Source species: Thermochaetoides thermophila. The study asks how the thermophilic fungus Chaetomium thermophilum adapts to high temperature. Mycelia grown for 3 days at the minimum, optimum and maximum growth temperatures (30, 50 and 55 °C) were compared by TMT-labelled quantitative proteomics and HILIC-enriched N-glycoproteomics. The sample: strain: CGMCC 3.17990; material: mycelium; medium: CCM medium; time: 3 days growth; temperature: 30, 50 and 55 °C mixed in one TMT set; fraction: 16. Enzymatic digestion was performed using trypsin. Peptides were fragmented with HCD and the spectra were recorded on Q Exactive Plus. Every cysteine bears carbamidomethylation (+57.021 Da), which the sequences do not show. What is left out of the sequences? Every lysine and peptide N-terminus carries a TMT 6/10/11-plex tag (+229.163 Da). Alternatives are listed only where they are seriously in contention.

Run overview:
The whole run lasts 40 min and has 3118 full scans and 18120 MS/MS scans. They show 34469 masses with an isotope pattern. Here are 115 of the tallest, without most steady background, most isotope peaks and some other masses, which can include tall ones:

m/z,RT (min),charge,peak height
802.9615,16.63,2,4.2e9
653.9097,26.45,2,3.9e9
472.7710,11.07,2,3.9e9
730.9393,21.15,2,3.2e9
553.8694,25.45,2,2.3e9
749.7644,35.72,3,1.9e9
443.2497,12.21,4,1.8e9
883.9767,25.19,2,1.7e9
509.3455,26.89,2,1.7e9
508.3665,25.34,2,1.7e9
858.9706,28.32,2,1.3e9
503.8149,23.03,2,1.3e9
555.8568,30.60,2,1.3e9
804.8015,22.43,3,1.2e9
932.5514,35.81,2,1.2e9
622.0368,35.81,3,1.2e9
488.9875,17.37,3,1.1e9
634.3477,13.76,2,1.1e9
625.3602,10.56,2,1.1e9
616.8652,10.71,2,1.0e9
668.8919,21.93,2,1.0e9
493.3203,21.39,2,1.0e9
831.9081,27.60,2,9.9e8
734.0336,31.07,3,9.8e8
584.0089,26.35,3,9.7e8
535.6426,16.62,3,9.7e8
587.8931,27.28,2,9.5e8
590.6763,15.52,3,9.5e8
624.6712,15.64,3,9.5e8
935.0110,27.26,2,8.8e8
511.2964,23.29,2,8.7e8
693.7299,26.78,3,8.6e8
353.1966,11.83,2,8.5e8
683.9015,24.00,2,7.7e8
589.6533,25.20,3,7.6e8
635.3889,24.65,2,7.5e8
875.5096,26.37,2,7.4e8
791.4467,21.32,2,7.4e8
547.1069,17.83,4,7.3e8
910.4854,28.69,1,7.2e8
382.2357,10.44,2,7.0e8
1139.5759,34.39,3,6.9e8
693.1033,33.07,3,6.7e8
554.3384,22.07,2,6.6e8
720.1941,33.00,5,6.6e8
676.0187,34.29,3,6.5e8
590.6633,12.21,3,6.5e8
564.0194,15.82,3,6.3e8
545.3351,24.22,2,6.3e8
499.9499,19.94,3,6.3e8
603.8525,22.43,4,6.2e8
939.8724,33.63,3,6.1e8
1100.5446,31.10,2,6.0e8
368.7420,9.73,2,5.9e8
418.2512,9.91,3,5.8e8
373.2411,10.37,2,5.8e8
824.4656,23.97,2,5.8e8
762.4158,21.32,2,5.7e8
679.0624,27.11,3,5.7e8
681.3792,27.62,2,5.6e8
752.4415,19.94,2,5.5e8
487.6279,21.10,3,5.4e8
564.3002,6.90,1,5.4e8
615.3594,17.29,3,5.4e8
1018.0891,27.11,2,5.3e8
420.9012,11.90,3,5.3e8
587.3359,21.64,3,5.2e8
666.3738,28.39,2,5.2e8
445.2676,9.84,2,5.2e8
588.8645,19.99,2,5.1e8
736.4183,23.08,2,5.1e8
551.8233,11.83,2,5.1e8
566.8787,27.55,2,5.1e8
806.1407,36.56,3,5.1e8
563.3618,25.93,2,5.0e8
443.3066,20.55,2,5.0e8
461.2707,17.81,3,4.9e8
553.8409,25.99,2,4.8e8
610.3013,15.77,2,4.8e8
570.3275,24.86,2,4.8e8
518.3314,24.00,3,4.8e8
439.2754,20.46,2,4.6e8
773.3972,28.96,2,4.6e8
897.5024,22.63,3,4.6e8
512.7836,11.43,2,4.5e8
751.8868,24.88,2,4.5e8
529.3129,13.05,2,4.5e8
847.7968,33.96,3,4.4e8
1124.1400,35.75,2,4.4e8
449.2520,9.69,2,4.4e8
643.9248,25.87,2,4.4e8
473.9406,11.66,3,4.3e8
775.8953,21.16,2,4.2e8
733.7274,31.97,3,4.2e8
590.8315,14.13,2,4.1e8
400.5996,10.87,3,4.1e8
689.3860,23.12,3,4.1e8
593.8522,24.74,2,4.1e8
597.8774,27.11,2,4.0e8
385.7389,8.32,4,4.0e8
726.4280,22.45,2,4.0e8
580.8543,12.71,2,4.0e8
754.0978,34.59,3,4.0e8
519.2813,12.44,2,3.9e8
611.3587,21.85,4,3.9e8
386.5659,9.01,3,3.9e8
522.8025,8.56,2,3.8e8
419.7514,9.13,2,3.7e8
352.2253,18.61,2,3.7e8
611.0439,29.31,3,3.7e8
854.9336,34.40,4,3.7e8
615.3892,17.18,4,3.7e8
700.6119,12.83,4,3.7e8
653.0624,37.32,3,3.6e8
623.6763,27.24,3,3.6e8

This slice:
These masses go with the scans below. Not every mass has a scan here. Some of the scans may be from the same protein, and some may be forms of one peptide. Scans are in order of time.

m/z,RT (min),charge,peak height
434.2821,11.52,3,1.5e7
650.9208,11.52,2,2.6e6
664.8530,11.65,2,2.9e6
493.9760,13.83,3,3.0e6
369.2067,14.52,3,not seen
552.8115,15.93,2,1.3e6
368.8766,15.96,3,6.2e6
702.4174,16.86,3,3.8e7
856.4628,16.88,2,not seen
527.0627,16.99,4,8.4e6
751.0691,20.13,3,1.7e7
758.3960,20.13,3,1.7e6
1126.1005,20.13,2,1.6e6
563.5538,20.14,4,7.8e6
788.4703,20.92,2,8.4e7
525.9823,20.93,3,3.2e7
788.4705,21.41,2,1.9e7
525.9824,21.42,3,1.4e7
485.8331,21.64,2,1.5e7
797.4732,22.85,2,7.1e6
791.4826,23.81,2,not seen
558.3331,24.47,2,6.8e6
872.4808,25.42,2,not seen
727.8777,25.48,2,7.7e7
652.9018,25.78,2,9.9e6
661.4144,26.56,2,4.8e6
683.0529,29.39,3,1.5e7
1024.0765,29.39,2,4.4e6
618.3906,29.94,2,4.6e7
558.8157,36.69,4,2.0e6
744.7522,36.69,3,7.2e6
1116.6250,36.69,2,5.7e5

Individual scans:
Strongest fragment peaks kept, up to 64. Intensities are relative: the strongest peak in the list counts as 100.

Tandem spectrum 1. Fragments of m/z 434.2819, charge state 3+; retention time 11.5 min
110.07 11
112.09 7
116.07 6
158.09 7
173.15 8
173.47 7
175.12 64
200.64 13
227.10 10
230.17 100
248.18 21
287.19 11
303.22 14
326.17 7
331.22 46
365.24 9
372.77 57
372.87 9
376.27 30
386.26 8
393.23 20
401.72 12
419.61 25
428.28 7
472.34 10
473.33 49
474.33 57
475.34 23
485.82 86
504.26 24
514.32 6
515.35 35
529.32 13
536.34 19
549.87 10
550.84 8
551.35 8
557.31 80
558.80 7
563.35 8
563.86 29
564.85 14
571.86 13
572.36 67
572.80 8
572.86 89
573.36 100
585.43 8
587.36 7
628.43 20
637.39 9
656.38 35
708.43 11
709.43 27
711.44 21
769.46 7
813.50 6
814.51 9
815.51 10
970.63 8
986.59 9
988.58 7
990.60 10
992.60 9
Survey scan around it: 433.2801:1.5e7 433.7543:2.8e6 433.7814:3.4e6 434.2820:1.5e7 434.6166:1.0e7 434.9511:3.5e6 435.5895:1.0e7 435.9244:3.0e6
Matches: {"TPEVIKR": "95%"}
Source protein: Glycine cleavage system P protein (CTHT_0010930, G0S0R1, Chaetomium thermophilum)
Peak annotations:
- 112.09: immonium R-NH3
- 158.09: y1-NH3
- 175.12: y1
- 230.17: cleaved tag
- 303.22: a1
- 326.17: int. PEV
- 331.22: b1
- 372.77: y4++
- 428.28: p-H2O+++
- 485.82: y6++
- 515.35: y2-NH3
- 529.32: a3
- 557.31: b3
- 563.86: b6++
- 628.43: y3-NH3
- 656.38: b4
- 769.46: b5
- 970.63: y6

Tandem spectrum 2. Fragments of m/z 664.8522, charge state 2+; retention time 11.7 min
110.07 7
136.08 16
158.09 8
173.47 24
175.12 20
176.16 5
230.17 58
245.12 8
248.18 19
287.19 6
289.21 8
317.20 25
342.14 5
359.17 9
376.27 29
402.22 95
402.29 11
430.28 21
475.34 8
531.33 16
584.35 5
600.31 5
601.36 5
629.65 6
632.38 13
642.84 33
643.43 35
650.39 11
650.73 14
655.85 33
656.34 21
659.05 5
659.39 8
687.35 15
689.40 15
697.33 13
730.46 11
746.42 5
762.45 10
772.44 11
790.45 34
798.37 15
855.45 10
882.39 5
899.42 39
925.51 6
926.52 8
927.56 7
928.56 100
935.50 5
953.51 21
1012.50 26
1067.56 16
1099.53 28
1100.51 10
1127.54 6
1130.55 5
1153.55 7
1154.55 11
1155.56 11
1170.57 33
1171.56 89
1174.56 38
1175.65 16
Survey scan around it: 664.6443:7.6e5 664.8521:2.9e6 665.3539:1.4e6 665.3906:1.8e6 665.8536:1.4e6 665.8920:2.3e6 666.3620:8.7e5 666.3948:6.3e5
Matches: {"TVTEFYPSR": "40%"}
Source protein: G-patch domain-containing protein (CTHT_0041140, G0SA63, Chaetomium thermophilum), if the peptide is right
Peak annotations:
- 136.08: immonium Y
- 158.09: y1-NH3
- 175.12: y1
- 230.17: cleaved tag
- 245.12: y2-NH3
- 402.29: a2
- 430.28: b2
- 531.33: b3
- 655.85: p-H2O++
- 656.34: p-NH3++
- 798.37: y6
- 882.39: y7-NH3
- 899.42: y7
- 1067.56: b7
Probably mixed in: GDPTSPAVK/2 at m/z 665.39, with y1 376.27, b2 402.22, y2 475.34, b4 600.31, y4 643.43, b5 687.35, y5 730.46, y7 928.56

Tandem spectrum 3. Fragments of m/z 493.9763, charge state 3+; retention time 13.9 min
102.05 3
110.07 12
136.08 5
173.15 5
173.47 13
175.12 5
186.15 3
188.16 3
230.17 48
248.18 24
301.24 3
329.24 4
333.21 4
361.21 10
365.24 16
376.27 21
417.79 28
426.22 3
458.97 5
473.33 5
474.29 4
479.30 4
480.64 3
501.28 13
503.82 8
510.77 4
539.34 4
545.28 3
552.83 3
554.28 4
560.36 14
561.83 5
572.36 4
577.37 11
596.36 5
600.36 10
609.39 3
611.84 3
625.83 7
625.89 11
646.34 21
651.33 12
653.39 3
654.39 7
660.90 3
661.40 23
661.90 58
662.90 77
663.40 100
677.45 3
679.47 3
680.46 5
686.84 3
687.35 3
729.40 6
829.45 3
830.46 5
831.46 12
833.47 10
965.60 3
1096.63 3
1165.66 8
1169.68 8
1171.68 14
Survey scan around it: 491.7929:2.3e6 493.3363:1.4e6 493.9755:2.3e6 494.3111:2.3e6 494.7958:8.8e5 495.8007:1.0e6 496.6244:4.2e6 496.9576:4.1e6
Matches: {"MIGDTKK": "85%"}
Source protein: Trehalose-6-phosphate synthase (CTHT_0019220, G0S308, Chaetomium thermophilum)
Peak annotations:
- 230.17: cleaved tag
- 333.21: a1
- 361.21: b1
- 376.27: y1
- 417.79: y3++
- 474.29: b2
- 503.82: y5++
- 552.83: b6++
- 560.36: y6++
- 646.34: b4

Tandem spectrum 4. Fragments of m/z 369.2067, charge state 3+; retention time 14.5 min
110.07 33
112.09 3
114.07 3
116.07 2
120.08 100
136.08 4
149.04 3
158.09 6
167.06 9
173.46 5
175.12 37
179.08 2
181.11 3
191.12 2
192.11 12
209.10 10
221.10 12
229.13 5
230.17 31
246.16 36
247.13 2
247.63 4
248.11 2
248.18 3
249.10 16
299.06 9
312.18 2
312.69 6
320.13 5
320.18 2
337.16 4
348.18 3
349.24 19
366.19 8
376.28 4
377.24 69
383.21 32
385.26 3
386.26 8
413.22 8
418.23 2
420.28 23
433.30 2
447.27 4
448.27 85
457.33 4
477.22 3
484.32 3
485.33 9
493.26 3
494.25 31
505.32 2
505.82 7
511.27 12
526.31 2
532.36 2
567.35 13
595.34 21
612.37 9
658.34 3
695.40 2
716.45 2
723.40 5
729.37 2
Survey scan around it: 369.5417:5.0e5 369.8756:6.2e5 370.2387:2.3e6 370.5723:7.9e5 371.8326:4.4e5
Matches: {"FAFQHAR": "99%"}
Source protein: Isocitrate dehydrogenase [NAD] subunit 2, mitochondrial (CTHT_0033640, G0S5U4, Chaetomium thermophilum)
Peak annotations:
- 110.07: immonium H
- 112.09: immonium R-NH3
- 120.08: immonium F
- 158.09: y1-NH3
- 175.12: y1
- 181.11: int. HA-CO
- 192.11: y3++
- 209.10: int. HA
- 229.13: y2-NH3
- 230.17: cleaved tag
- 246.16: y2
- 247.63: y4-NH3++
- 337.16: int. QHA
- 349.24: a1
- 366.19: y3-NH3
- 377.24: b1
- 383.21: y3
- 420.28: a2
- 448.27: b2
- 493.26: y4-H2O
- 494.25: y4-NH3
- 511.27: y4
- 567.35: a3
- 595.34: b3
- 658.34: y5
- 695.40: a4
- 723.40: b4
- 729.37: y6

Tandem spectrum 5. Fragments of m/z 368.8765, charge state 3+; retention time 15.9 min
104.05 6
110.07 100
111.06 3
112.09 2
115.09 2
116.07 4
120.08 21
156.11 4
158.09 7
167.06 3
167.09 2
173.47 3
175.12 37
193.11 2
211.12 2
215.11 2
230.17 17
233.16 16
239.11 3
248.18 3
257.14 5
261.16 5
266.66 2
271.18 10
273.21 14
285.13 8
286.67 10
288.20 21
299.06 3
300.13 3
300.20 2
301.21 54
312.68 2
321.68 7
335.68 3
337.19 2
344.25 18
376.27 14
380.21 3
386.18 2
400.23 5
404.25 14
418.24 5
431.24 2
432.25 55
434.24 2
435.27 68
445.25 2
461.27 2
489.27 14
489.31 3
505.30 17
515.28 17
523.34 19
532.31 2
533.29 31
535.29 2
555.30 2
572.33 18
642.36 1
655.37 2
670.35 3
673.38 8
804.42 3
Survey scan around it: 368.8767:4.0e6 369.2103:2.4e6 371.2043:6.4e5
Matches: {"AMTHFLR": "99%"}
Source protein: 2,5-diamino-6-ribosylamino-4(3H)-pyrimidinone 5'-phosphate reductase (CTHT_0033310, G0S5K8, Chaetomium thermophilum)
Peak annotations:
- 104.05: immonium M
- 110.07: immonium H
- 112.09: immonium R-NH3
- 120.08: immonium F
- 158.09: y1-NH3
- 175.12: y1
- 211.12: int. TH-CO
- 230.17: cleaved tag
- 233.16: int. FL-CO
- 239.11: int. TH
- 257.14: int. HF-CO
- 261.16: int. FL
- 271.18: y2-NH3
- 273.21: a1
- 285.13: int. HF
- 286.67: y4++
- 288.20: y2
- 301.21: b1
- 335.68: b4++
- 337.19: y5++
- 386.18: int. THF
- 404.25: a2
- 418.24: y3-NH3
- 432.25: b2
- 435.27: y3
- 505.30: a3
- 515.28: b3-H2O
- 533.29: b3
- 555.30: y4-NH3
- 572.33: y4
- 642.36: a4
- 655.37: y5-H2O
- 670.35: b4
- 673.38: y5
- 804.42: y6

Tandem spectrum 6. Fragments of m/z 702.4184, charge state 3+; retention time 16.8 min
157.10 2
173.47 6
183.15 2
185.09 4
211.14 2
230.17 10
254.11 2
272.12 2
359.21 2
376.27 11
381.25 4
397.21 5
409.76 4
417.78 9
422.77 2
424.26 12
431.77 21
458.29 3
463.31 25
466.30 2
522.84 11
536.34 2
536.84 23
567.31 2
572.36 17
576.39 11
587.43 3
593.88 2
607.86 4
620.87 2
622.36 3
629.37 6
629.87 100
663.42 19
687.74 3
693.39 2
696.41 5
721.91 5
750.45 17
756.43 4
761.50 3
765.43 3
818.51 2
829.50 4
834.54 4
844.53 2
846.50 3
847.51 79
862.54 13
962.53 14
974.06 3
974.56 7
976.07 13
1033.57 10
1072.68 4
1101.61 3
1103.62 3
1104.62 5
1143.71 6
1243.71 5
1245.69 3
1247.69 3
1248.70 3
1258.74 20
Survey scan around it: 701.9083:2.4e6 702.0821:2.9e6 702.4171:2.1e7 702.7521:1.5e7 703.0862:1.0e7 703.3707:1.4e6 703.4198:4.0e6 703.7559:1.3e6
Matches: {"KSSTPLADPSSLSK": "99%"}
Source protein: Proteasome subunit alpha type (CTHT_0013890, G0S1K1, Chaetomium thermophilum)
Peak annotations:
- 157.10: int. PS-CO
- 183.15: int. PL-CO
- 185.09: int. PS
- 211.14: int. PL
- 230.17: cleaved tag
- 254.11: int. PSS-H2O
- 272.12: int. PSS
- 376.27: y1
- 381.25: b3++
- 397.21: int. PLAD
- 422.77: b4-H2O++
- 424.26: y6++
- 431.77: b4++
- 463.31: y2
- 536.84: b6++
- 572.36: b7++
- 576.39: y3
- 587.43: b1
- 620.87: b8-H2O++
- 622.36: y10++
- 629.87: b8++
- 663.42: y4
- 696.41: p-H2O+++
- 721.91: b10++
- 750.45: y5
- 756.43: b11-H2O++
- 761.50: b3
- 765.43: b11++
- 829.50: y6-H2O
- 834.54: a4
- 844.53: b4-H2O
- 847.51: y6
- 862.54: b4
- 962.53: y7
- 1033.57: y8
- 1072.68: b6
- 1143.71: b7
- 1243.71: y10
- 1258.74: b8

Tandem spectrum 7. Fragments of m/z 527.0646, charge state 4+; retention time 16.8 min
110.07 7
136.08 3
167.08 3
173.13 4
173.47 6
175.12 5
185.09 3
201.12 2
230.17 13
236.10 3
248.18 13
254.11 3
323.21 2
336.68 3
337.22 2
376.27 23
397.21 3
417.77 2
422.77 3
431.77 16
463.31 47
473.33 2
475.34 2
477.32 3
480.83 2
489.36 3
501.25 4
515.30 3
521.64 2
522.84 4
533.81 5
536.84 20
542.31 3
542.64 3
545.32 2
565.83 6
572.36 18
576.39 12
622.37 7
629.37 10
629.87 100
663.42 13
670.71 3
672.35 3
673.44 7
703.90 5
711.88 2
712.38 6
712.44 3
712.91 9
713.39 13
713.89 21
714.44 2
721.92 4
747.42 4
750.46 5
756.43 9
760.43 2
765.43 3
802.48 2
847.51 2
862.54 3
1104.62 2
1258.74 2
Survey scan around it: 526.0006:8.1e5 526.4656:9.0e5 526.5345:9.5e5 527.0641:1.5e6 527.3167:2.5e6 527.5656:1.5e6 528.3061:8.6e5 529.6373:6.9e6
Same neutral mass as scan 6, at another charge and at about the same time. The peaks in common include scan 6's b10++, b11++, y1, y2, y3, y4, y5 and y6.
Matches: {"KSSTPLADPSSLSK": "99%"}
Source protein: Proteasome subunit alpha type (CTHT_0013890, G0S1K1, Chaetomium thermophilum)
Peak annotations:
- 167.08: int. PS-H2O
- 173.13: int. SL-CO
- 185.09: int. PS
- 201.12: int. SL
- 230.17: cleaved tag
- 323.21: y4-H2O++
- 376.27: y1
- 397.21: int. PLAD
- 422.77: b4-H2O++
- 431.77: b4++
- 463.31: y2
- 536.84: b6++
- 572.36: b7++
- 576.39: y3
- 629.87: b8++
- 663.42: y4
- 712.91: b10-H2O++
- 721.92: b10++
- 750.46: y5
- 756.43: b11-H2O++
- 765.43: b11++
- 847.51: y6
- 862.54: b4
- 1258.74: b8

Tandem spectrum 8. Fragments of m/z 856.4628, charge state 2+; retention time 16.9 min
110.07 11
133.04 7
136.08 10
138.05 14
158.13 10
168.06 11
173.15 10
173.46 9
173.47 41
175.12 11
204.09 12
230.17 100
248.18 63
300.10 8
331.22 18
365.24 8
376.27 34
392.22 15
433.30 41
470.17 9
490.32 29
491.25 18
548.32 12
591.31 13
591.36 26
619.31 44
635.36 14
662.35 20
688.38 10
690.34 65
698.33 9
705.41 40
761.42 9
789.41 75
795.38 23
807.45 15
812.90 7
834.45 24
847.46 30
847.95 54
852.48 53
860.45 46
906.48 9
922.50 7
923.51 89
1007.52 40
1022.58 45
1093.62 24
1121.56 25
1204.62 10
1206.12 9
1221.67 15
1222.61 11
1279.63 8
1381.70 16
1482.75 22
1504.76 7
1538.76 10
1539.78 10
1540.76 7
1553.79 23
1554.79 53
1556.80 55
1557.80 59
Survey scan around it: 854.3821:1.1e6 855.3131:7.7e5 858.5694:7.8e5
Matches: {"TCQAVAFNTGGK": "99%"}
Source protein: MIOS-like alpha-solenoid domain-containing protein (CTHT_0025440, G0S5Z2, Chaetomium thermophilum)
Peak annotations:
- 133.04: immonium C(cam)
- 230.17: cleaved tag
- 331.22: b1
- 376.27: y1
- 433.30: y2
- 490.32: y3
- 491.25: b2
- 591.31: a3
- 591.36: y4
- 619.31: b3
- 662.35: a4
- 688.38: y5-NH3
- 690.34: b4
- 705.41: y5
- 761.42: a5
- 789.41: b5
- 847.46: p-H2O++
- 847.95: p-NH3++
- 852.48: y6
- 860.45: b6
- 906.48: y7-NH3
- 923.51: y7
- 1007.52: b7
- 1022.58: y8
- 1093.62: y9
- 1121.56: b8
- 1221.67: y10
- 1222.61: b9
- 1279.63: b10
- 1381.70: y11

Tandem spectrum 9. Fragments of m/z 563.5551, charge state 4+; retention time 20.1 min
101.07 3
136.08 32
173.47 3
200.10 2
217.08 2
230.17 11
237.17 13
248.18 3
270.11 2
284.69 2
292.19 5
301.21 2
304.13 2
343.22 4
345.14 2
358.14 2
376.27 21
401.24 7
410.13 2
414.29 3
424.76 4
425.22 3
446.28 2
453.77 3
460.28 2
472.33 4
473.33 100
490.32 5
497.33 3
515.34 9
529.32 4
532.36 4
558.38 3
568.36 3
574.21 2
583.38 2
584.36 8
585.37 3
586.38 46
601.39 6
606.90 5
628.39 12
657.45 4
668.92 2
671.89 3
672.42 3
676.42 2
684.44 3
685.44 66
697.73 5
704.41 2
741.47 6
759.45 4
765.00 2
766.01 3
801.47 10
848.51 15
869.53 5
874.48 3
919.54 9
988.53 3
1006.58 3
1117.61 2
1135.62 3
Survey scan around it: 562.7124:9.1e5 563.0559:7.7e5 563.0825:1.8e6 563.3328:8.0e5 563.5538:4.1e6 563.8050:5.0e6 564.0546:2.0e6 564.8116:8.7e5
Matches: {"ALTAVYASEQNDSAQPK": "99%"}
Source protein: Glutathione S-transferase kappa (CTHT_0002970, G0RZH4, Chaetomium thermophilum)
Peak annotations:
- 101.07: immonium Q
- 136.08: immonium Y
- 200.10: int. AQ
- 217.08: int. SE
- 230.17: cleaved tag
- 237.17: y2++
- 301.21: b1
- 345.14: int. SEQ
- 358.14: int. QND
- 376.27: y1
- 414.29: b2
- 473.33: y2
- 497.33: b3-H2O
- 515.34: b3
- 558.38: a4
- 568.36: b4-H2O
- 583.38: y3-H2O
- 584.36: y3-NH3
- 586.38: b4
- 601.39: y3
- 657.45: a5
- 672.42: y4
- 685.44: b5
- 759.45: y5
- 848.51: b6
- 874.48: y6
- 919.54: b7
- 988.53: y7
- 1006.58: b8
- 1117.61: b9-H2O
- 1135.62: b9

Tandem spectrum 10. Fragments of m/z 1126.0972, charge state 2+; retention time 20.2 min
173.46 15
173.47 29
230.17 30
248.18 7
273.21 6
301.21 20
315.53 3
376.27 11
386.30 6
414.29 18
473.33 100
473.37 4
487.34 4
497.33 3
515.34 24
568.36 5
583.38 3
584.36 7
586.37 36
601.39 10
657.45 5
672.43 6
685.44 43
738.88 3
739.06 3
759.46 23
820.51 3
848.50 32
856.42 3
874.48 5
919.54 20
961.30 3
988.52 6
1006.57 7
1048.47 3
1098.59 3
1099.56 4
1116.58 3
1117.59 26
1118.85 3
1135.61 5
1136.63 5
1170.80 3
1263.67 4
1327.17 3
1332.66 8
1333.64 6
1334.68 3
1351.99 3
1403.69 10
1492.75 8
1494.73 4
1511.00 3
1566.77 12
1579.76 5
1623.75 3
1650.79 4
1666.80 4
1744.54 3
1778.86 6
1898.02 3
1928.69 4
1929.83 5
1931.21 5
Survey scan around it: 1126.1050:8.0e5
Same neutral mass as scan 9, at another charge and at about the same time. Recurring here: scan 9's b9, y1, y2, y3, y4, y5, y6 and y7.
Matches: {"ALTAVYASEQNDSAQPK": "99%"}
Source protein: Glutathione S-transferase kappa (CTHT_0002970, G0RZH4, Chaetomium thermophilum)
Peak annotations:
- 230.17: cleaved tag
- 273.21: a1
- 301.21: b1
- 376.27: y1
- 386.30: a2
- 414.29: b2
- 473.33: y2
- 487.34: a3
- 497.33: b3-H2O
- 515.34: b3
- 568.36: b4-H2O
- 583.38: y3-H2O
- 584.36: y3-NH3
- 586.37: b4
- 601.39: y3
- 657.45: a5
- 672.43: y4
- 685.44: b5
- 759.46: y5
- 820.51: a6
- 848.50: b6
- 874.48: y6
- 919.54: b7
- 988.52: y7
- 1006.57: b8
- 1099.56: y8-NH3
- 1116.58: y8
- 1117.59: p-NH3++
- 1135.61: b9
- 1136.63: b9 isotope
- 1263.67: b10
- 1332.66: y10
- 1403.69: y11
- 1492.75: b12
- 1566.77: y12
- 1579.76: b13
- 1650.79: b14
- 1778.86: b15

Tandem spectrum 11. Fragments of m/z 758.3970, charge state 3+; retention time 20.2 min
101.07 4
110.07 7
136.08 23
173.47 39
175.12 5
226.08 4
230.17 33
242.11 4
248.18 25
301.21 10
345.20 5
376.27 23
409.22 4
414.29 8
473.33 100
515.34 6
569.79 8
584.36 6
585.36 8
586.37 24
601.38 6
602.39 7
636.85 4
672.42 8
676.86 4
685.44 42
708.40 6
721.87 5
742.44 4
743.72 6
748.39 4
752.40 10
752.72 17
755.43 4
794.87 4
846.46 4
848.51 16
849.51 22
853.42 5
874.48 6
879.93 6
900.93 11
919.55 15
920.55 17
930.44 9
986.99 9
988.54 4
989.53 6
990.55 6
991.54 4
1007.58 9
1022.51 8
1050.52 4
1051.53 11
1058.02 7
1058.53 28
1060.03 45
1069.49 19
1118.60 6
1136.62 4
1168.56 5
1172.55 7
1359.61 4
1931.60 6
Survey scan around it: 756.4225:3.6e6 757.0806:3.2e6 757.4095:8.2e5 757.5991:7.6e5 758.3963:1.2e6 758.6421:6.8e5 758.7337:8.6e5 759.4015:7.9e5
Compared with scan 9, the neutral mass is about 21.98 Da heavier. The peaks in common include that scan's b5, b6, b7, y1, y2, y3, y4 and y6.
Matches: {"ALTAVYASEQNDSAQPK with a sodium ion in place of a proton (+21.982 Da) (unlocalised)": "90%"}
Source protein: Glutathione S-transferase kappa (CTHT_0002970, G0RZH4, Chaetomium thermophilum)
Peak annotations:
- 101.07: immonium Q
- 136.08: immonium Y
- 230.17: cleaved tag
- 301.21: b1
- 376.27: y1
- 414.29: b2
- 473.33: y2
- 515.34: b3
- 584.36: y3-NH3
- 586.37: b4
- 601.38: y3
- 672.42: y4
- 685.44: b5
- 752.40: p-H2O+++
- 752.72: p-NH3+++
- 794.87: y12++
- 848.51: b6
- 874.48: y6
- 879.93: y14++
- 919.55: b7
- 920.55: b7 isotope
- 930.44: y15++
- 986.99: y16++

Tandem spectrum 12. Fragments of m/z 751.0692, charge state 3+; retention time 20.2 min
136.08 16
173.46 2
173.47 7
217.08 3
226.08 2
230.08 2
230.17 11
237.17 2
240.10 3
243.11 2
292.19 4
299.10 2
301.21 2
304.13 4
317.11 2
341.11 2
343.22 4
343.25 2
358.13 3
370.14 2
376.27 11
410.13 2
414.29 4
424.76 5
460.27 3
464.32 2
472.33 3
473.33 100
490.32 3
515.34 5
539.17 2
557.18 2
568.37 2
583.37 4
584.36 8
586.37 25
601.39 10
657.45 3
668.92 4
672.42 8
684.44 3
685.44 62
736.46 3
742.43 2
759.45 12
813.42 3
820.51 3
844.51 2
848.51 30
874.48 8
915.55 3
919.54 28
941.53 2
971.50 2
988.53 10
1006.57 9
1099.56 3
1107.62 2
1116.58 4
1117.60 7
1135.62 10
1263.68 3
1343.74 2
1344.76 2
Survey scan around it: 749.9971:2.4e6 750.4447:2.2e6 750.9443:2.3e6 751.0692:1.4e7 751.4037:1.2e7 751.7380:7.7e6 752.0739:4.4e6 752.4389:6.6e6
Same neutral mass as scan 9, at another charge and at about the same time. Shared peaks include that scan's y1, y2, y2++, y3, y4, y5, y6 and y7.
Matches: {"ALTAVYASEQNDSAQPK": "99%"}
Source protein: Glutathione S-transferase kappa (CTHT_0002970, G0RZH4, Chaetomium thermophilum)
Peak annotations:
- 136.08: immonium Y
- 217.08: int. SE
- 230.08: int. ND
- 230.17: cleaved tag
- 237.17: y2++
- 243.11: int. QN
- 299.10: int. NDS-H2O
- 301.21: b1
- 317.11: int. NDS
- 358.13: int. QND
- 376.27: y1
- 414.29: b2
- 473.33: y2
- 515.34: b3
- 568.37: b4-H2O
- 583.37: y3-H2O
- 584.36: y3-NH3
- 586.37: b4
- 601.39: y3
- 657.45: a5
- 672.42: y4
- 685.44: b5
- 742.43: y5-NH3
- 759.45: y5
- 820.51: a6
- 848.51: b6
- 874.48: y6
- 919.54: b7
- 971.50: y7-NH3
- 988.53: y7
- 1006.57: b8
- 1099.56: y8-NH3
- 1107.62: a9
- 1116.58: y8
- 1117.60: b9-H2O
- 1135.62: b9
- 1263.68: b10

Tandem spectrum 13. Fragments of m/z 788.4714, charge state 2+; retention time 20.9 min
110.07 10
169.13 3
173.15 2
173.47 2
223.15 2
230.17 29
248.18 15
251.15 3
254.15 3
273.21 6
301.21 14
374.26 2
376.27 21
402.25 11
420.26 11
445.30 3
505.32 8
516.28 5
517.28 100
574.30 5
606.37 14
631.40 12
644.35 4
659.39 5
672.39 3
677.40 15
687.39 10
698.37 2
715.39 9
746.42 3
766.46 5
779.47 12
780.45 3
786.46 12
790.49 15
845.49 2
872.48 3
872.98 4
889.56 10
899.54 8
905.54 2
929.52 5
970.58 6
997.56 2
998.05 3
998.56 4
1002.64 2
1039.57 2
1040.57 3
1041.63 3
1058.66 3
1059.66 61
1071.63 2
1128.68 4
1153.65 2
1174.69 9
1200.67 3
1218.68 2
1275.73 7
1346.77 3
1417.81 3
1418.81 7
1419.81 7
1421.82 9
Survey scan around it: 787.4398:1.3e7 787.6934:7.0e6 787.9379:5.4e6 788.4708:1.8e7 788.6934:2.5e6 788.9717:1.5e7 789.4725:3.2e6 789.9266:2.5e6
Matches: {"ATN[Deamidated]GIVLATEK": "99%"}
Source protein: Proteasome subunit alpha type (CTHT_0013890, G0S1K1, Chaetomium thermophilum)
Peak annotations:
- 230.17: cleaved tag
- 273.21: a1
- 301.21: b1
- 374.26: a2
- 376.27: y1
- 402.25: b2
- 505.32: y2
- 517.28: b3
- 574.30: b4
- 606.37: y3
- 659.39: y4-H2O
- 677.40: y4
- 687.39: b5
- 779.47: p-H2O++
- 786.46: b6
- 790.49: y5
- 889.56: y6
- 899.54: b7
- 970.58: b8
- 1002.64: y7
- 1059.66: y8
- 1071.63: b9
- 1174.69: y9
- 1200.67: b10
- 1275.73: y10

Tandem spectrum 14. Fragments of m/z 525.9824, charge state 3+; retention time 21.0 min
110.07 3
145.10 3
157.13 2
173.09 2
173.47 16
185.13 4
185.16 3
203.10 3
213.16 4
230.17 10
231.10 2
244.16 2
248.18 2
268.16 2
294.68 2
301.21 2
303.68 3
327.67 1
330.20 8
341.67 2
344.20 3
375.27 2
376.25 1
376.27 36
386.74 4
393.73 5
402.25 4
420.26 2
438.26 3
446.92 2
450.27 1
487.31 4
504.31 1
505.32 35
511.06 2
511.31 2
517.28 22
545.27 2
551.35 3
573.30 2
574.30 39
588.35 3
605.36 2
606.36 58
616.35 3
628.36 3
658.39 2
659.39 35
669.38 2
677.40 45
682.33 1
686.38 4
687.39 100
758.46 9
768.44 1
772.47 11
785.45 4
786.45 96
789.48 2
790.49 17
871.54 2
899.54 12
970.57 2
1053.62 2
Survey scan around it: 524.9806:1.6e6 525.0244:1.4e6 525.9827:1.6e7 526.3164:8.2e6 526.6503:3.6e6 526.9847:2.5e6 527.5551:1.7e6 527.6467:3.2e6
Same neutral mass as scan 13, at another charge and at about the same time. Recurring here: that scan's b6, b7, b8, y1, y2, y3, y4 and y5.
Matches: {"ATN[Deamidated]GIVLATEK": "99%"}
Source protein: Proteasome subunit alpha type (CTHT_0013890, G0S1K1, Chaetomium thermophilum)
Peak annotations:
- 145.10: int. AT-CO
- 157.13: int. LA-CO
- 173.09: int. AT
- 185.13: int. LA
- 185.16: int. IV-CO
- 203.10: int. TE-CO
- 213.16: int. IV
- 230.17: cleaved tag
- 231.10: int. TE
- 244.16: y2-H2O++
- 294.68: y3-H2O++
- 301.21: b1
- 303.68: y3++
- 330.20: y4-H2O++
- 376.27: y1
- 386.74: y5-H2O++
- 402.25: b2
- 487.31: y2-H2O
- 505.32: y2
- 517.28: b3
- 574.30: b4
- 588.35: y3-H2O
- 606.36: y3
- 659.39: y4-H2O
- 669.38: b5-H2O
- 677.40: y4
- 687.39: b5
- 758.46: a6
- 768.44: b6-H2O
- 772.47: y5-H2O
- 786.45: b6
- 790.49: y5
- 871.54: y6-H2O
- 899.54: b7
- 970.57: b8

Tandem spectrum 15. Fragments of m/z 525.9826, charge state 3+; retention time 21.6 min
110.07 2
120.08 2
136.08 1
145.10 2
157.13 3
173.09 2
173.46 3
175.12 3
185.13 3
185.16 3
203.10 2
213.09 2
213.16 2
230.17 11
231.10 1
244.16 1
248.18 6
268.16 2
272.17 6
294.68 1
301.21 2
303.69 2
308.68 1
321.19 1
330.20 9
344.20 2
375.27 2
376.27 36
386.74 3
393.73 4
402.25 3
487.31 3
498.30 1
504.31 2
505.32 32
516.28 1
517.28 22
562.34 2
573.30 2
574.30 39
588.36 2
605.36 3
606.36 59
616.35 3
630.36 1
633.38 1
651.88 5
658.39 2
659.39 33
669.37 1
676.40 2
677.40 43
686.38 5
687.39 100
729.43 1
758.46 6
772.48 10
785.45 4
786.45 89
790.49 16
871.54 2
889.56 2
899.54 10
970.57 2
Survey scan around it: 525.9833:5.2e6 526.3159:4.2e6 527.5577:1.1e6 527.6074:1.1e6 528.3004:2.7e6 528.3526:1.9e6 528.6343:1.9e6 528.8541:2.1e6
The same precursor as scan 14. Shared peaks include that scan's b7, b8, y1, y2, y3, y3++, y4 and y5.
Matches: {"ATN[Deamidated]GIVLATEK": "99%"}
Source protein: Proteasome subunit alpha type (CTHT_0013890, G0S1K1, Chaetomium thermophilum)
Peak annotations:
- 145.10: int. AT-CO
- 157.13: int. LA-CO
- 173.09: int. AT
- 185.13: int. LA
- 185.16: int. IV-CO
- 203.10: int. TE-CO
- 213.09: int. TE-H2O
- 213.16: int. IV
- 230.17: cleaved tag
- 231.10: int. TE
- 244.16: y2-H2O++
- 294.68: y3-H2O++
- 301.21: b1
- 303.69: y3++
- 330.20: y4-H2O++
- 376.27: y1
- 386.74: y5-H2O++
- 402.25: b2
- 487.31: y2-H2O
- 505.32: y2
- 517.28: b3
- 574.30: b4
- 588.36: y3-H2O
- 606.36: y3
- 659.39: y4-H2O
- 669.37: b5-H2O
- 677.40: y4
- 687.39: b5
- 758.46: a6
- 772.48: y5-H2O
- 786.45: b6
- 790.49: y5
- 871.54: y6-H2O
- 889.56: y6
- 899.54: b7
- 970.57: b8

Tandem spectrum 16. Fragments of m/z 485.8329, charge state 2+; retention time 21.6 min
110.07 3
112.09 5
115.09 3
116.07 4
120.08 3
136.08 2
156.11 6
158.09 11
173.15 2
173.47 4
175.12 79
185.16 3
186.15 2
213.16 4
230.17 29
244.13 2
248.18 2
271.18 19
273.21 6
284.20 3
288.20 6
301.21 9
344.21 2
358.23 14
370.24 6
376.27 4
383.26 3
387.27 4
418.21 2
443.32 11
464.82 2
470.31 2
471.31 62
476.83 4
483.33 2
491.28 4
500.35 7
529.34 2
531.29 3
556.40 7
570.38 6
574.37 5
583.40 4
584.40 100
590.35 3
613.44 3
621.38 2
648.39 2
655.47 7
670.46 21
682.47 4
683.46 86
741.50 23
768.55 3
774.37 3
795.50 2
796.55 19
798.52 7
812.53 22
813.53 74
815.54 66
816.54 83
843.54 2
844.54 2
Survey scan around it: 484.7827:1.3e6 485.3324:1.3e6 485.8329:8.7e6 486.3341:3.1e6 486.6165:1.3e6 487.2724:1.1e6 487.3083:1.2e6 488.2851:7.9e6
Matches: {"AGIIVLR": "99%"}
Source protein: G-patch domain-containing protein (CTHT_0041140, G0SA63, Chaetomium thermophilum)
Peak annotations:
- 112.09: immonium R-NH3
- 158.09: y1-NH3
- 175.12: y1
- 185.16: int. IV-CO
- 213.16: int. IV
- 230.17: cleaved tag
- 271.18: y2-NH3
- 273.21: a1
- 284.20: int. GII
- 288.20: y2
- 301.21: b1
- 358.23: b2
- 370.24: y3-NH3
- 383.26: int. GIIV
- 387.27: y3
- 443.32: a3
- 471.31: b3
- 476.83: p-H2O++
- 483.33: y4-NH3
- 500.35: y4
- 556.40: a4
- 584.40: b4
- 613.44: y5
- 655.47: a5
- 670.46: y6
- 683.46: b5
- 768.55: a6
- 796.55: b6

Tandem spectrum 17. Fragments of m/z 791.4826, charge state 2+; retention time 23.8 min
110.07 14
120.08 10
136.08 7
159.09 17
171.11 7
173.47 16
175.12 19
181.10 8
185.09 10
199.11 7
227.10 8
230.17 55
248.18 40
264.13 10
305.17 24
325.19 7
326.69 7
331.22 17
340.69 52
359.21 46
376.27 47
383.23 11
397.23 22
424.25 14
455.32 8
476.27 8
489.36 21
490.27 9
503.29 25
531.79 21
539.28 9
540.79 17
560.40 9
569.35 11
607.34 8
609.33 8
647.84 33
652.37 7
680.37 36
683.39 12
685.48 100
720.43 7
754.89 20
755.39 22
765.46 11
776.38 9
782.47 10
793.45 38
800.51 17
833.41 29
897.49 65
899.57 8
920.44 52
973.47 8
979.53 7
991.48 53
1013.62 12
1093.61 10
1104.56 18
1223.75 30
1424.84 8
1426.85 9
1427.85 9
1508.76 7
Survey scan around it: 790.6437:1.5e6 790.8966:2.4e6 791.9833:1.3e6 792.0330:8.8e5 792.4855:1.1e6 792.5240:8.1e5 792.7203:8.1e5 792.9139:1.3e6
Matches: {"EPINVDPVLK": "99%"}
Source protein: Isocitrate dehydrogenase [NAD] subunit 2, mitochondrial (CTHT_0033640, G0S5U4, Chaetomium thermophilum)
Peak annotations:
- 230.17: cleaved tag
- 325.19: int. PIN
- 331.22: a1
- 359.21: b1
- 376.27: y1
- 489.36: y2
- 539.28: int. PINVD
- 569.35: b3
- 683.39: b4
- 685.48: y4
- 800.51: y5
- 897.49: b6
- 899.57: y6
- 1013.62: y7
- 1093.61: b8
- 1223.75: y9

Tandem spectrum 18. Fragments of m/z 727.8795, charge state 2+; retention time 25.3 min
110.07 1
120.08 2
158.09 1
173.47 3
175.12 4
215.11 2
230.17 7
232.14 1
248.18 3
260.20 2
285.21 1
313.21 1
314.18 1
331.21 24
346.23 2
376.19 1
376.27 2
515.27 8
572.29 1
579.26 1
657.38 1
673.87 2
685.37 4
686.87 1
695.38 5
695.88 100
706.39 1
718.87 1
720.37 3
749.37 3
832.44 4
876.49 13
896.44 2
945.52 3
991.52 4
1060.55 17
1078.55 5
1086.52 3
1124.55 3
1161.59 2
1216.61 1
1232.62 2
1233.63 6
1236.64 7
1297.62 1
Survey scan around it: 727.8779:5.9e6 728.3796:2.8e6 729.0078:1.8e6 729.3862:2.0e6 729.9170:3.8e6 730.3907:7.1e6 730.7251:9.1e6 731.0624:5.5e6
Matches: {"M[Oxidation]SDGLFLDVGR": "99%"}
Source protein: Isocitrate dehydrogenase [NAD] subunit 2, mitochondrial (CTHT_0033640, G0S5U4, Chaetomium thermophilum)
Peak annotations:
- 120.08: immonium F
- 158.09: y1-NH3
- 175.12: y1
- 215.11: y2-NH3
- 230.17: cleaved tag
- 232.14: y2
- 314.18: y3-NH3
- 331.21: y3
- 376.19: int. FLD
- 515.27: b3-CH4SO
- 572.29: b4-CH4SO
- 579.26: b3
- 685.37: b5-CH4SO
- 695.88: p-CH4SO++
- 706.39: y6
- 718.87: p-H2O++
- 749.37: b5
- 832.44: b6-CH4SO
- 876.49: y8
- 896.44: b6
- 945.52: b7-CH4SO
- 991.52: y9
- 1060.55: y10-H2O
- 1078.55: y10
- 1124.55: b8

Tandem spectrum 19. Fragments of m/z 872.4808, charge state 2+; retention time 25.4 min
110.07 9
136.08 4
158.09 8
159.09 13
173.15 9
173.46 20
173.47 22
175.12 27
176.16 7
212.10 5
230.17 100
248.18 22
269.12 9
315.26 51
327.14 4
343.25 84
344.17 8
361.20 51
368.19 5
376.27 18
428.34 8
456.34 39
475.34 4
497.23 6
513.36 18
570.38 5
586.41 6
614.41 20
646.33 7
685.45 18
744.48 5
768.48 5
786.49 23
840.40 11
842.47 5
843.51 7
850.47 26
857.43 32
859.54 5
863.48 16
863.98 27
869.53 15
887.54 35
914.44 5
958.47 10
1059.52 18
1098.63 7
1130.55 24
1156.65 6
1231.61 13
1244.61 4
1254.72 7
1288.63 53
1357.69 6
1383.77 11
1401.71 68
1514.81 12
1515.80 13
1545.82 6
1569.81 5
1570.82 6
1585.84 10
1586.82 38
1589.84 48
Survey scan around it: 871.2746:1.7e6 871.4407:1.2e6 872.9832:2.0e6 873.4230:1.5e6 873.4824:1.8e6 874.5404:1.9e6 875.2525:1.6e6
Matches: {"ILGTATTPNGVEWR": "99%"}
Source protein: Trehalose-6-phosphate synthase (CTHT_0019220, G0S308, Chaetomium thermophilum)
Peak annotations:
- 158.09: y1-NH3
- 159.09: immonium W
- 175.12: y1
- 212.10: int. PN
- 230.17: cleaved tag
- 269.12: int. PNG
- 315.26: a1
- 343.25: b1
- 344.17: y2-NH3
- 361.20: y2
- 368.19: int. PNGV
- 428.34: a2
- 456.34: b2
- 497.23: int. PNGVE
- 513.36: b3
- 586.41: a4
- 614.41: b4
- 646.33: y5
- 685.45: b5
- 768.48: b6-H2O
- 786.49: b6
- 840.40: y7-NH3
- 857.43: y7
- 859.54: a7
- 863.48: p-H2O++
- 863.98: p-H2O++ isotope
- 869.53: b7-H2O
- 887.54: b7
- 958.47: y8
- 1059.52: y9
- 1098.63: b9
- 1130.55: y10
- 1231.61: y11
- 1254.72: b11
- 1288.63: y12
- 1383.77: b12
- 1401.71: y13

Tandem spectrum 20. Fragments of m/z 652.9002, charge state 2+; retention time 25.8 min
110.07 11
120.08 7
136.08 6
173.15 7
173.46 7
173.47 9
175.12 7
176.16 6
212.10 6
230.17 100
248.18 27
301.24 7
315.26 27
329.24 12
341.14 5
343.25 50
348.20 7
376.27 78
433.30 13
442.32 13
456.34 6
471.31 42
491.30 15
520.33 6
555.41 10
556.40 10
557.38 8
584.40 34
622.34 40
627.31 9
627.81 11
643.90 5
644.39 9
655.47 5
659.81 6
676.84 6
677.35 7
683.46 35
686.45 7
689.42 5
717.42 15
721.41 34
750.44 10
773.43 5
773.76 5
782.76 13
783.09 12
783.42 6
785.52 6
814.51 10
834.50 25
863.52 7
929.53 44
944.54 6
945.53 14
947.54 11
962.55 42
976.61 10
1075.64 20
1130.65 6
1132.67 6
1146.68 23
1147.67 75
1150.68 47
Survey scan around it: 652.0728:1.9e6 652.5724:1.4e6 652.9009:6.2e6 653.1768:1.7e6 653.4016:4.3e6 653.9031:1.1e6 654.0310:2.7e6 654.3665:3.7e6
Matches: {"IQLVMDK": "99%"}
Source protein: LIM-domain binding protein-domain-containing protein (CTHT_0004980, G0RY08, Chaetomium thermophilum)
Peak annotations:
- 230.17: cleaved tag
- 315.26: a1
- 343.25: b1
- 376.27: y1
- 471.31: b2
- 491.30: y2
- 556.40: a3
- 584.40: b3
- 622.34: y3
- 643.90: p-H2O++
- 644.39: p-NH3++
- 655.47: a4
- 683.46: b4
- 721.41: y4
- 814.51: b5
- 834.50: y5
- 929.53: b6
- 944.54: y6-H2O
- 945.53: y6-NH3
- 962.55: y6

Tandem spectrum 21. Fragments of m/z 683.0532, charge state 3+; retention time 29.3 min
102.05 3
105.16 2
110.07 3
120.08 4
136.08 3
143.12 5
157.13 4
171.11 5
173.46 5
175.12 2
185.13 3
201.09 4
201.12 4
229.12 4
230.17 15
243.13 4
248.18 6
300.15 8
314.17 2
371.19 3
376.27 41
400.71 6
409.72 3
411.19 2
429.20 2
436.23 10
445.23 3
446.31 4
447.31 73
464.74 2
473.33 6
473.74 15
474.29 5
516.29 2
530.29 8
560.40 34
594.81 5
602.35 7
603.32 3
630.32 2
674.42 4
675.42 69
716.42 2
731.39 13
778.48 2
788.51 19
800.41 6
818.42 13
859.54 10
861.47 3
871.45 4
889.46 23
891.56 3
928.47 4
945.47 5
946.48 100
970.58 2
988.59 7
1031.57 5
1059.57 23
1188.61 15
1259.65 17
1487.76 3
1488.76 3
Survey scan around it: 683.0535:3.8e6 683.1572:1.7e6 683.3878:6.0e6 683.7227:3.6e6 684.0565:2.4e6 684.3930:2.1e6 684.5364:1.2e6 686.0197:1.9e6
Matches: {"PFQESAGIEAIDIAK": "99%"}
Source protein: Glycine cleavage system P protein (CTHT_0010930, G0S0R1, Chaetomium thermophilum)
Peak annotations:
- 102.05: immonium E
- 120.08: immonium F
- 143.12: int. GI-CO
- 157.13: int. AI-CO
- 171.11: int. GI
- 185.13: int. AI
- 201.09: int. EA
- 201.12: int. ID-CO
- 229.12: int. ID
- 230.17: cleaved tag
- 243.13: int. IE
- 300.15: int. GIE
- 314.17: int. IEA
- 371.19: int. AGIE
- 376.27: y1
- 429.20: int. EAID
- 447.31: y2
- 474.29: b2
- 560.40: y3
- 602.35: b3
- 675.42: y4
- 731.39: b4
- 788.51: y5
- 800.41: b5-H2O
- 818.42: b5
- 859.54: y6
- 861.47: a6
- 871.45: b6-H2O
- 889.46: b6
- 928.47: b7-H2O
- 946.48: b7
- 970.58: y7-H2O
- 988.59: y7
- 1031.57: a8
- 1059.57: b8
- 1188.61: b9
- 1259.65: b10
- 1487.76: b12
- 1488.76: b12 isotope

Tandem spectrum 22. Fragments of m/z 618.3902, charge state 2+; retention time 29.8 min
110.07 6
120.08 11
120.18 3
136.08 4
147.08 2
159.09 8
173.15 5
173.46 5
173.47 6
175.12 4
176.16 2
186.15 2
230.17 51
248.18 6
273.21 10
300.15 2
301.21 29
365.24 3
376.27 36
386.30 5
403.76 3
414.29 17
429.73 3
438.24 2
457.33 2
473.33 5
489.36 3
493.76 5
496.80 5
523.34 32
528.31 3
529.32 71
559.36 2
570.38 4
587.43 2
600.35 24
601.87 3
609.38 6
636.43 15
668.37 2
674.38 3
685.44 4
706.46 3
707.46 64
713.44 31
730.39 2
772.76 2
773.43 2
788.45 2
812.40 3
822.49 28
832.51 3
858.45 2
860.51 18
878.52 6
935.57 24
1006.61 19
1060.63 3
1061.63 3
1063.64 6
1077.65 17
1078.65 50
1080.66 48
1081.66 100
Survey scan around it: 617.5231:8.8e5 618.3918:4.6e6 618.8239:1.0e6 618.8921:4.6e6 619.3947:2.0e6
Matches: {"ALDALFK": "99%"}
Source protein: Glutathione S-transferase kappa (CTHT_0002970, G0RZH4, Chaetomium thermophilum)
Peak annotations:
- 120.08: immonium F
- 230.17: cleaved tag
- 273.21: a1
- 300.15: int. LDA
- 301.21: b1
- 376.27: y1
- 386.30: a2
- 414.29: b2
- 523.34: y2
- 529.32: b3
- 600.35: b4
- 609.38: p-H2O++
- 636.43: y3
- 685.44: a5
- 707.46: y4
- 713.44: b5
- 822.49: y5
- 832.51: a6
- 860.51: b6
- 935.57: y6

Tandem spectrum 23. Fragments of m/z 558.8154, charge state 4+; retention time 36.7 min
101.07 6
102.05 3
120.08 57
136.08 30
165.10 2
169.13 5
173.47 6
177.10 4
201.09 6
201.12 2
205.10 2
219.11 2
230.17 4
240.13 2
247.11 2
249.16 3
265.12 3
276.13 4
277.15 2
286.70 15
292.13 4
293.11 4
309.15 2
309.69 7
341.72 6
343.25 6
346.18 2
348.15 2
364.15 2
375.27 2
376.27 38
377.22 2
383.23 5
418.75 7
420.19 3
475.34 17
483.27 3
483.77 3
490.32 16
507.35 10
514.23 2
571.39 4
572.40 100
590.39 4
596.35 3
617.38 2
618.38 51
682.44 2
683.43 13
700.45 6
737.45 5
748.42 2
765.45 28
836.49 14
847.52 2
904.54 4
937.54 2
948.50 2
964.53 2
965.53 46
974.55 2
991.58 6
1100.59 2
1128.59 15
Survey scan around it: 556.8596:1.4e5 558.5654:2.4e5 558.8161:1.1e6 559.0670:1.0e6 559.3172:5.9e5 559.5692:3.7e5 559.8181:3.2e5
Matches: {"LFQFAEYLSGFQPVK": "99%"}
Source protein: LIM-domain binding protein-domain-containing protein (CTHT_0004980, G0RY08, Chaetomium thermophilum)
Peak annotations:
- 101.07: immonium Q
- 102.05: immonium E
- 120.08: immonium F
- 136.08: immonium Y
- 177.10: int. GF-CO
- 201.09: int. AE
- 201.12: int. LS
- 205.10: int. GF
- 219.11: int. FA
- 230.17: cleaved tag
- 249.16: int. YL-CO
- 265.12: int. EY-CO
- 276.13: int. FQ
- 277.15: int. YL
- 286.70: y3++
- 292.13: int. SGF
- 293.11: int. EY
- 343.25: b1
- 348.15: int. FAE
- 364.15: int. AEY
- 376.27: y1
- 420.19: int. SGFQ
- 475.34: y2
- 490.32: b2
- 572.40: y3
- 590.39: a3
- 618.38: b3
- 682.44: y4-H2O
- 683.43: y4-NH3
- 700.45: y4
- 737.45: a4
- 748.42: b4-NH3
- 765.45: b4
- 836.49: b5
- 847.52: y5
- 904.54: y6
- 937.54: a6
- 948.50: b6-NH3
- 965.53: b6
- 974.55: y7-NH3
- 991.58: y7
- 1128.59: b7

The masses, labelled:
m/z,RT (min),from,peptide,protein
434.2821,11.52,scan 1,TPEVIKR,Glycine cleavage system P protein (G0S0R1)
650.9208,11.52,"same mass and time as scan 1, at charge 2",TPEVIKR,Glycine cleavage system P protein (G0S0R1)
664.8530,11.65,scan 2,TVTEFYPSR (only a guess),"G-patch domain-containing protein (G0SA63), if the peptide is right"
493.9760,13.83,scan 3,MIGDTKK,Trehalose-6-phosphate synthase (G0S308)
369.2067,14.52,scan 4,FAFQHAR,"Isocitrate dehydrogenase [NAD] subunit 2, mitochondrial (G0S5U4)"
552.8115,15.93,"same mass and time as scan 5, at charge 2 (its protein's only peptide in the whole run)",AMTHFLR,"2,5-diamino-6-ribosylamino-4(3H)-pyrimidinone 5'-phosphate reductase (G0S5K8) (rests on one peptide)"
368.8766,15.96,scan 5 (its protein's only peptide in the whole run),AMTHFLR,"2,5-diamino-6-ribosylamino-4(3H)-pyrimidinone 5'-phosphate reductase (G0S5K8) (rests on one peptide)"
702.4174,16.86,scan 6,KSSTPLADPSSLSK,Proteasome subunit alpha type (G0S1K1)
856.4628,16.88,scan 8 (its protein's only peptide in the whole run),TCQAVAFNTGGK,MIOS-like alpha-solenoid domain-containing protein (G0S5Z2) (rests on one peptide)
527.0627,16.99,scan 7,KSSTPLADPSSLSK,Proteasome subunit alpha type (G0S1K1)
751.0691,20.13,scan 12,ALTAVYASEQNDSAQPK,Glutathione S-transferase kappa (G0RZH4)
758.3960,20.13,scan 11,"ALTAVYASEQNDSAQPK and a sodium ion in place of a proton (+21.982 Da), position not fixed by the fragments",Glutathione S-transferase kappa (G0RZH4)
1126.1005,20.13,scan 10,ALTAVYASEQNDSAQPK,Glutathione S-transferase kappa (G0RZH4)
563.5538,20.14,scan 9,ALTAVYASEQNDSAQPK,Glutathione S-transferase kappa (G0RZH4)
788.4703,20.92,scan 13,ATN[Deamidated]GIVLATEK,Proteasome subunit alpha type (G0S1K1)
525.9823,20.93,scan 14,ATN[Deamidated]GIVLATEK,Proteasome subunit alpha type (G0S1K1)
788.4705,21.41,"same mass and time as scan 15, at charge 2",ATN[Deamidated]GIVLATEK,Proteasome subunit alpha type (G0S1K1)
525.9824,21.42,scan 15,ATN[Deamidated]GIVLATEK,Proteasome subunit alpha type (G0S1K1)
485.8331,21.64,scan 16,AGIIVLR,G-patch domain-containing protein (G0SA63)
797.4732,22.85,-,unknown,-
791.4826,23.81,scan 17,EPINVDPVLK,"Isocitrate dehydrogenase [NAD] subunit 2, mitochondrial (G0S5U4)"
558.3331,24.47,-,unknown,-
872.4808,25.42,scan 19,ILGTATTPNGVEWR,Trehalose-6-phosphate synthase (G0S308)
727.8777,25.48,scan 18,M[Oxidation]SDGLFLDVGR,"Isocitrate dehydrogenase [NAD] subunit 2, mitochondrial (G0S5U4)"
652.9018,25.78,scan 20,IQLVMDK,LIM-domain binding protein-domain-containing protein (G0RY08)
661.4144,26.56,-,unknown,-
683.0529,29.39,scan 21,PFQESAGIEAIDIAK,Glycine cleavage system P protein (G0S0R1)
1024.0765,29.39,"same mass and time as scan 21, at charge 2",PFQESAGIEAIDIAK,Glycine cleavage system P protein (G0S0R1)
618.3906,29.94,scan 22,ALDALFK,Glutathione S-transferase kappa (G0RZH4)
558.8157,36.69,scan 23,LFQFAEYLSGFQPVK,LIM-domain binding protein-domain-containing protein (G0RY08)
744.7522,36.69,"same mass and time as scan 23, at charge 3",LFQFAEYLSGFQPVK,LIM-domain binding protein-domain-containing protein (G0RY08)
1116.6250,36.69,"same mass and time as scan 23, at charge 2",LFQFAEYLSGFQPVK,LIM-domain binding protein-domain-containing protein (G0RY08)

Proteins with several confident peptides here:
- Scans 1 and 21: 2 peptides of Glycine cleavage system P protein (CTHT_0010930, G0S0R1, Chaetomium thermophilum). These scans cover residues 176-182 and 934-948 of its 1079 residues.
- Scans 3 and 19: 2 peptides of Trehalose-6-phosphate synthase (CTHT_0019220, G0S308, Chaetomium thermophilum). These scans cover residues 165-171 and 226-239 of its 546 residues.
- Scans 4, 17 and 18: 3 peptides of Isocitrate dehydrogenase [NAD] subunit 2, mitochondrial (CTHT_0033640, G0S5U4, Chaetomium thermophilum). These scans cover residues 84-93, 201-207 and 225-235 of its 382 residues.
- Scans 6, 7, 13, 14 and 15: 2 peptides of Proteasome subunit alpha type (CTHT_0013890, G0S1K1, Chaetomium thermophilum). These scans cover residues 39-63 of its 283 residues.
- Scans 9, 10, 11, 12 and 22: 2 peptides of Glutathione S-transferase kappa (CTHT_0002970, G0RZH4, Chaetomium thermophilum). These scans cover residues 97-113 and 117-123 of its 224 residues.
- Scans 20 and 23: 2 peptides of LIM-domain binding protein-domain-containing protein (CTHT_0004980, G0RY08, Chaetomium thermophilum). These scans cover residues 470-484 and 546-552 of its 871 residues.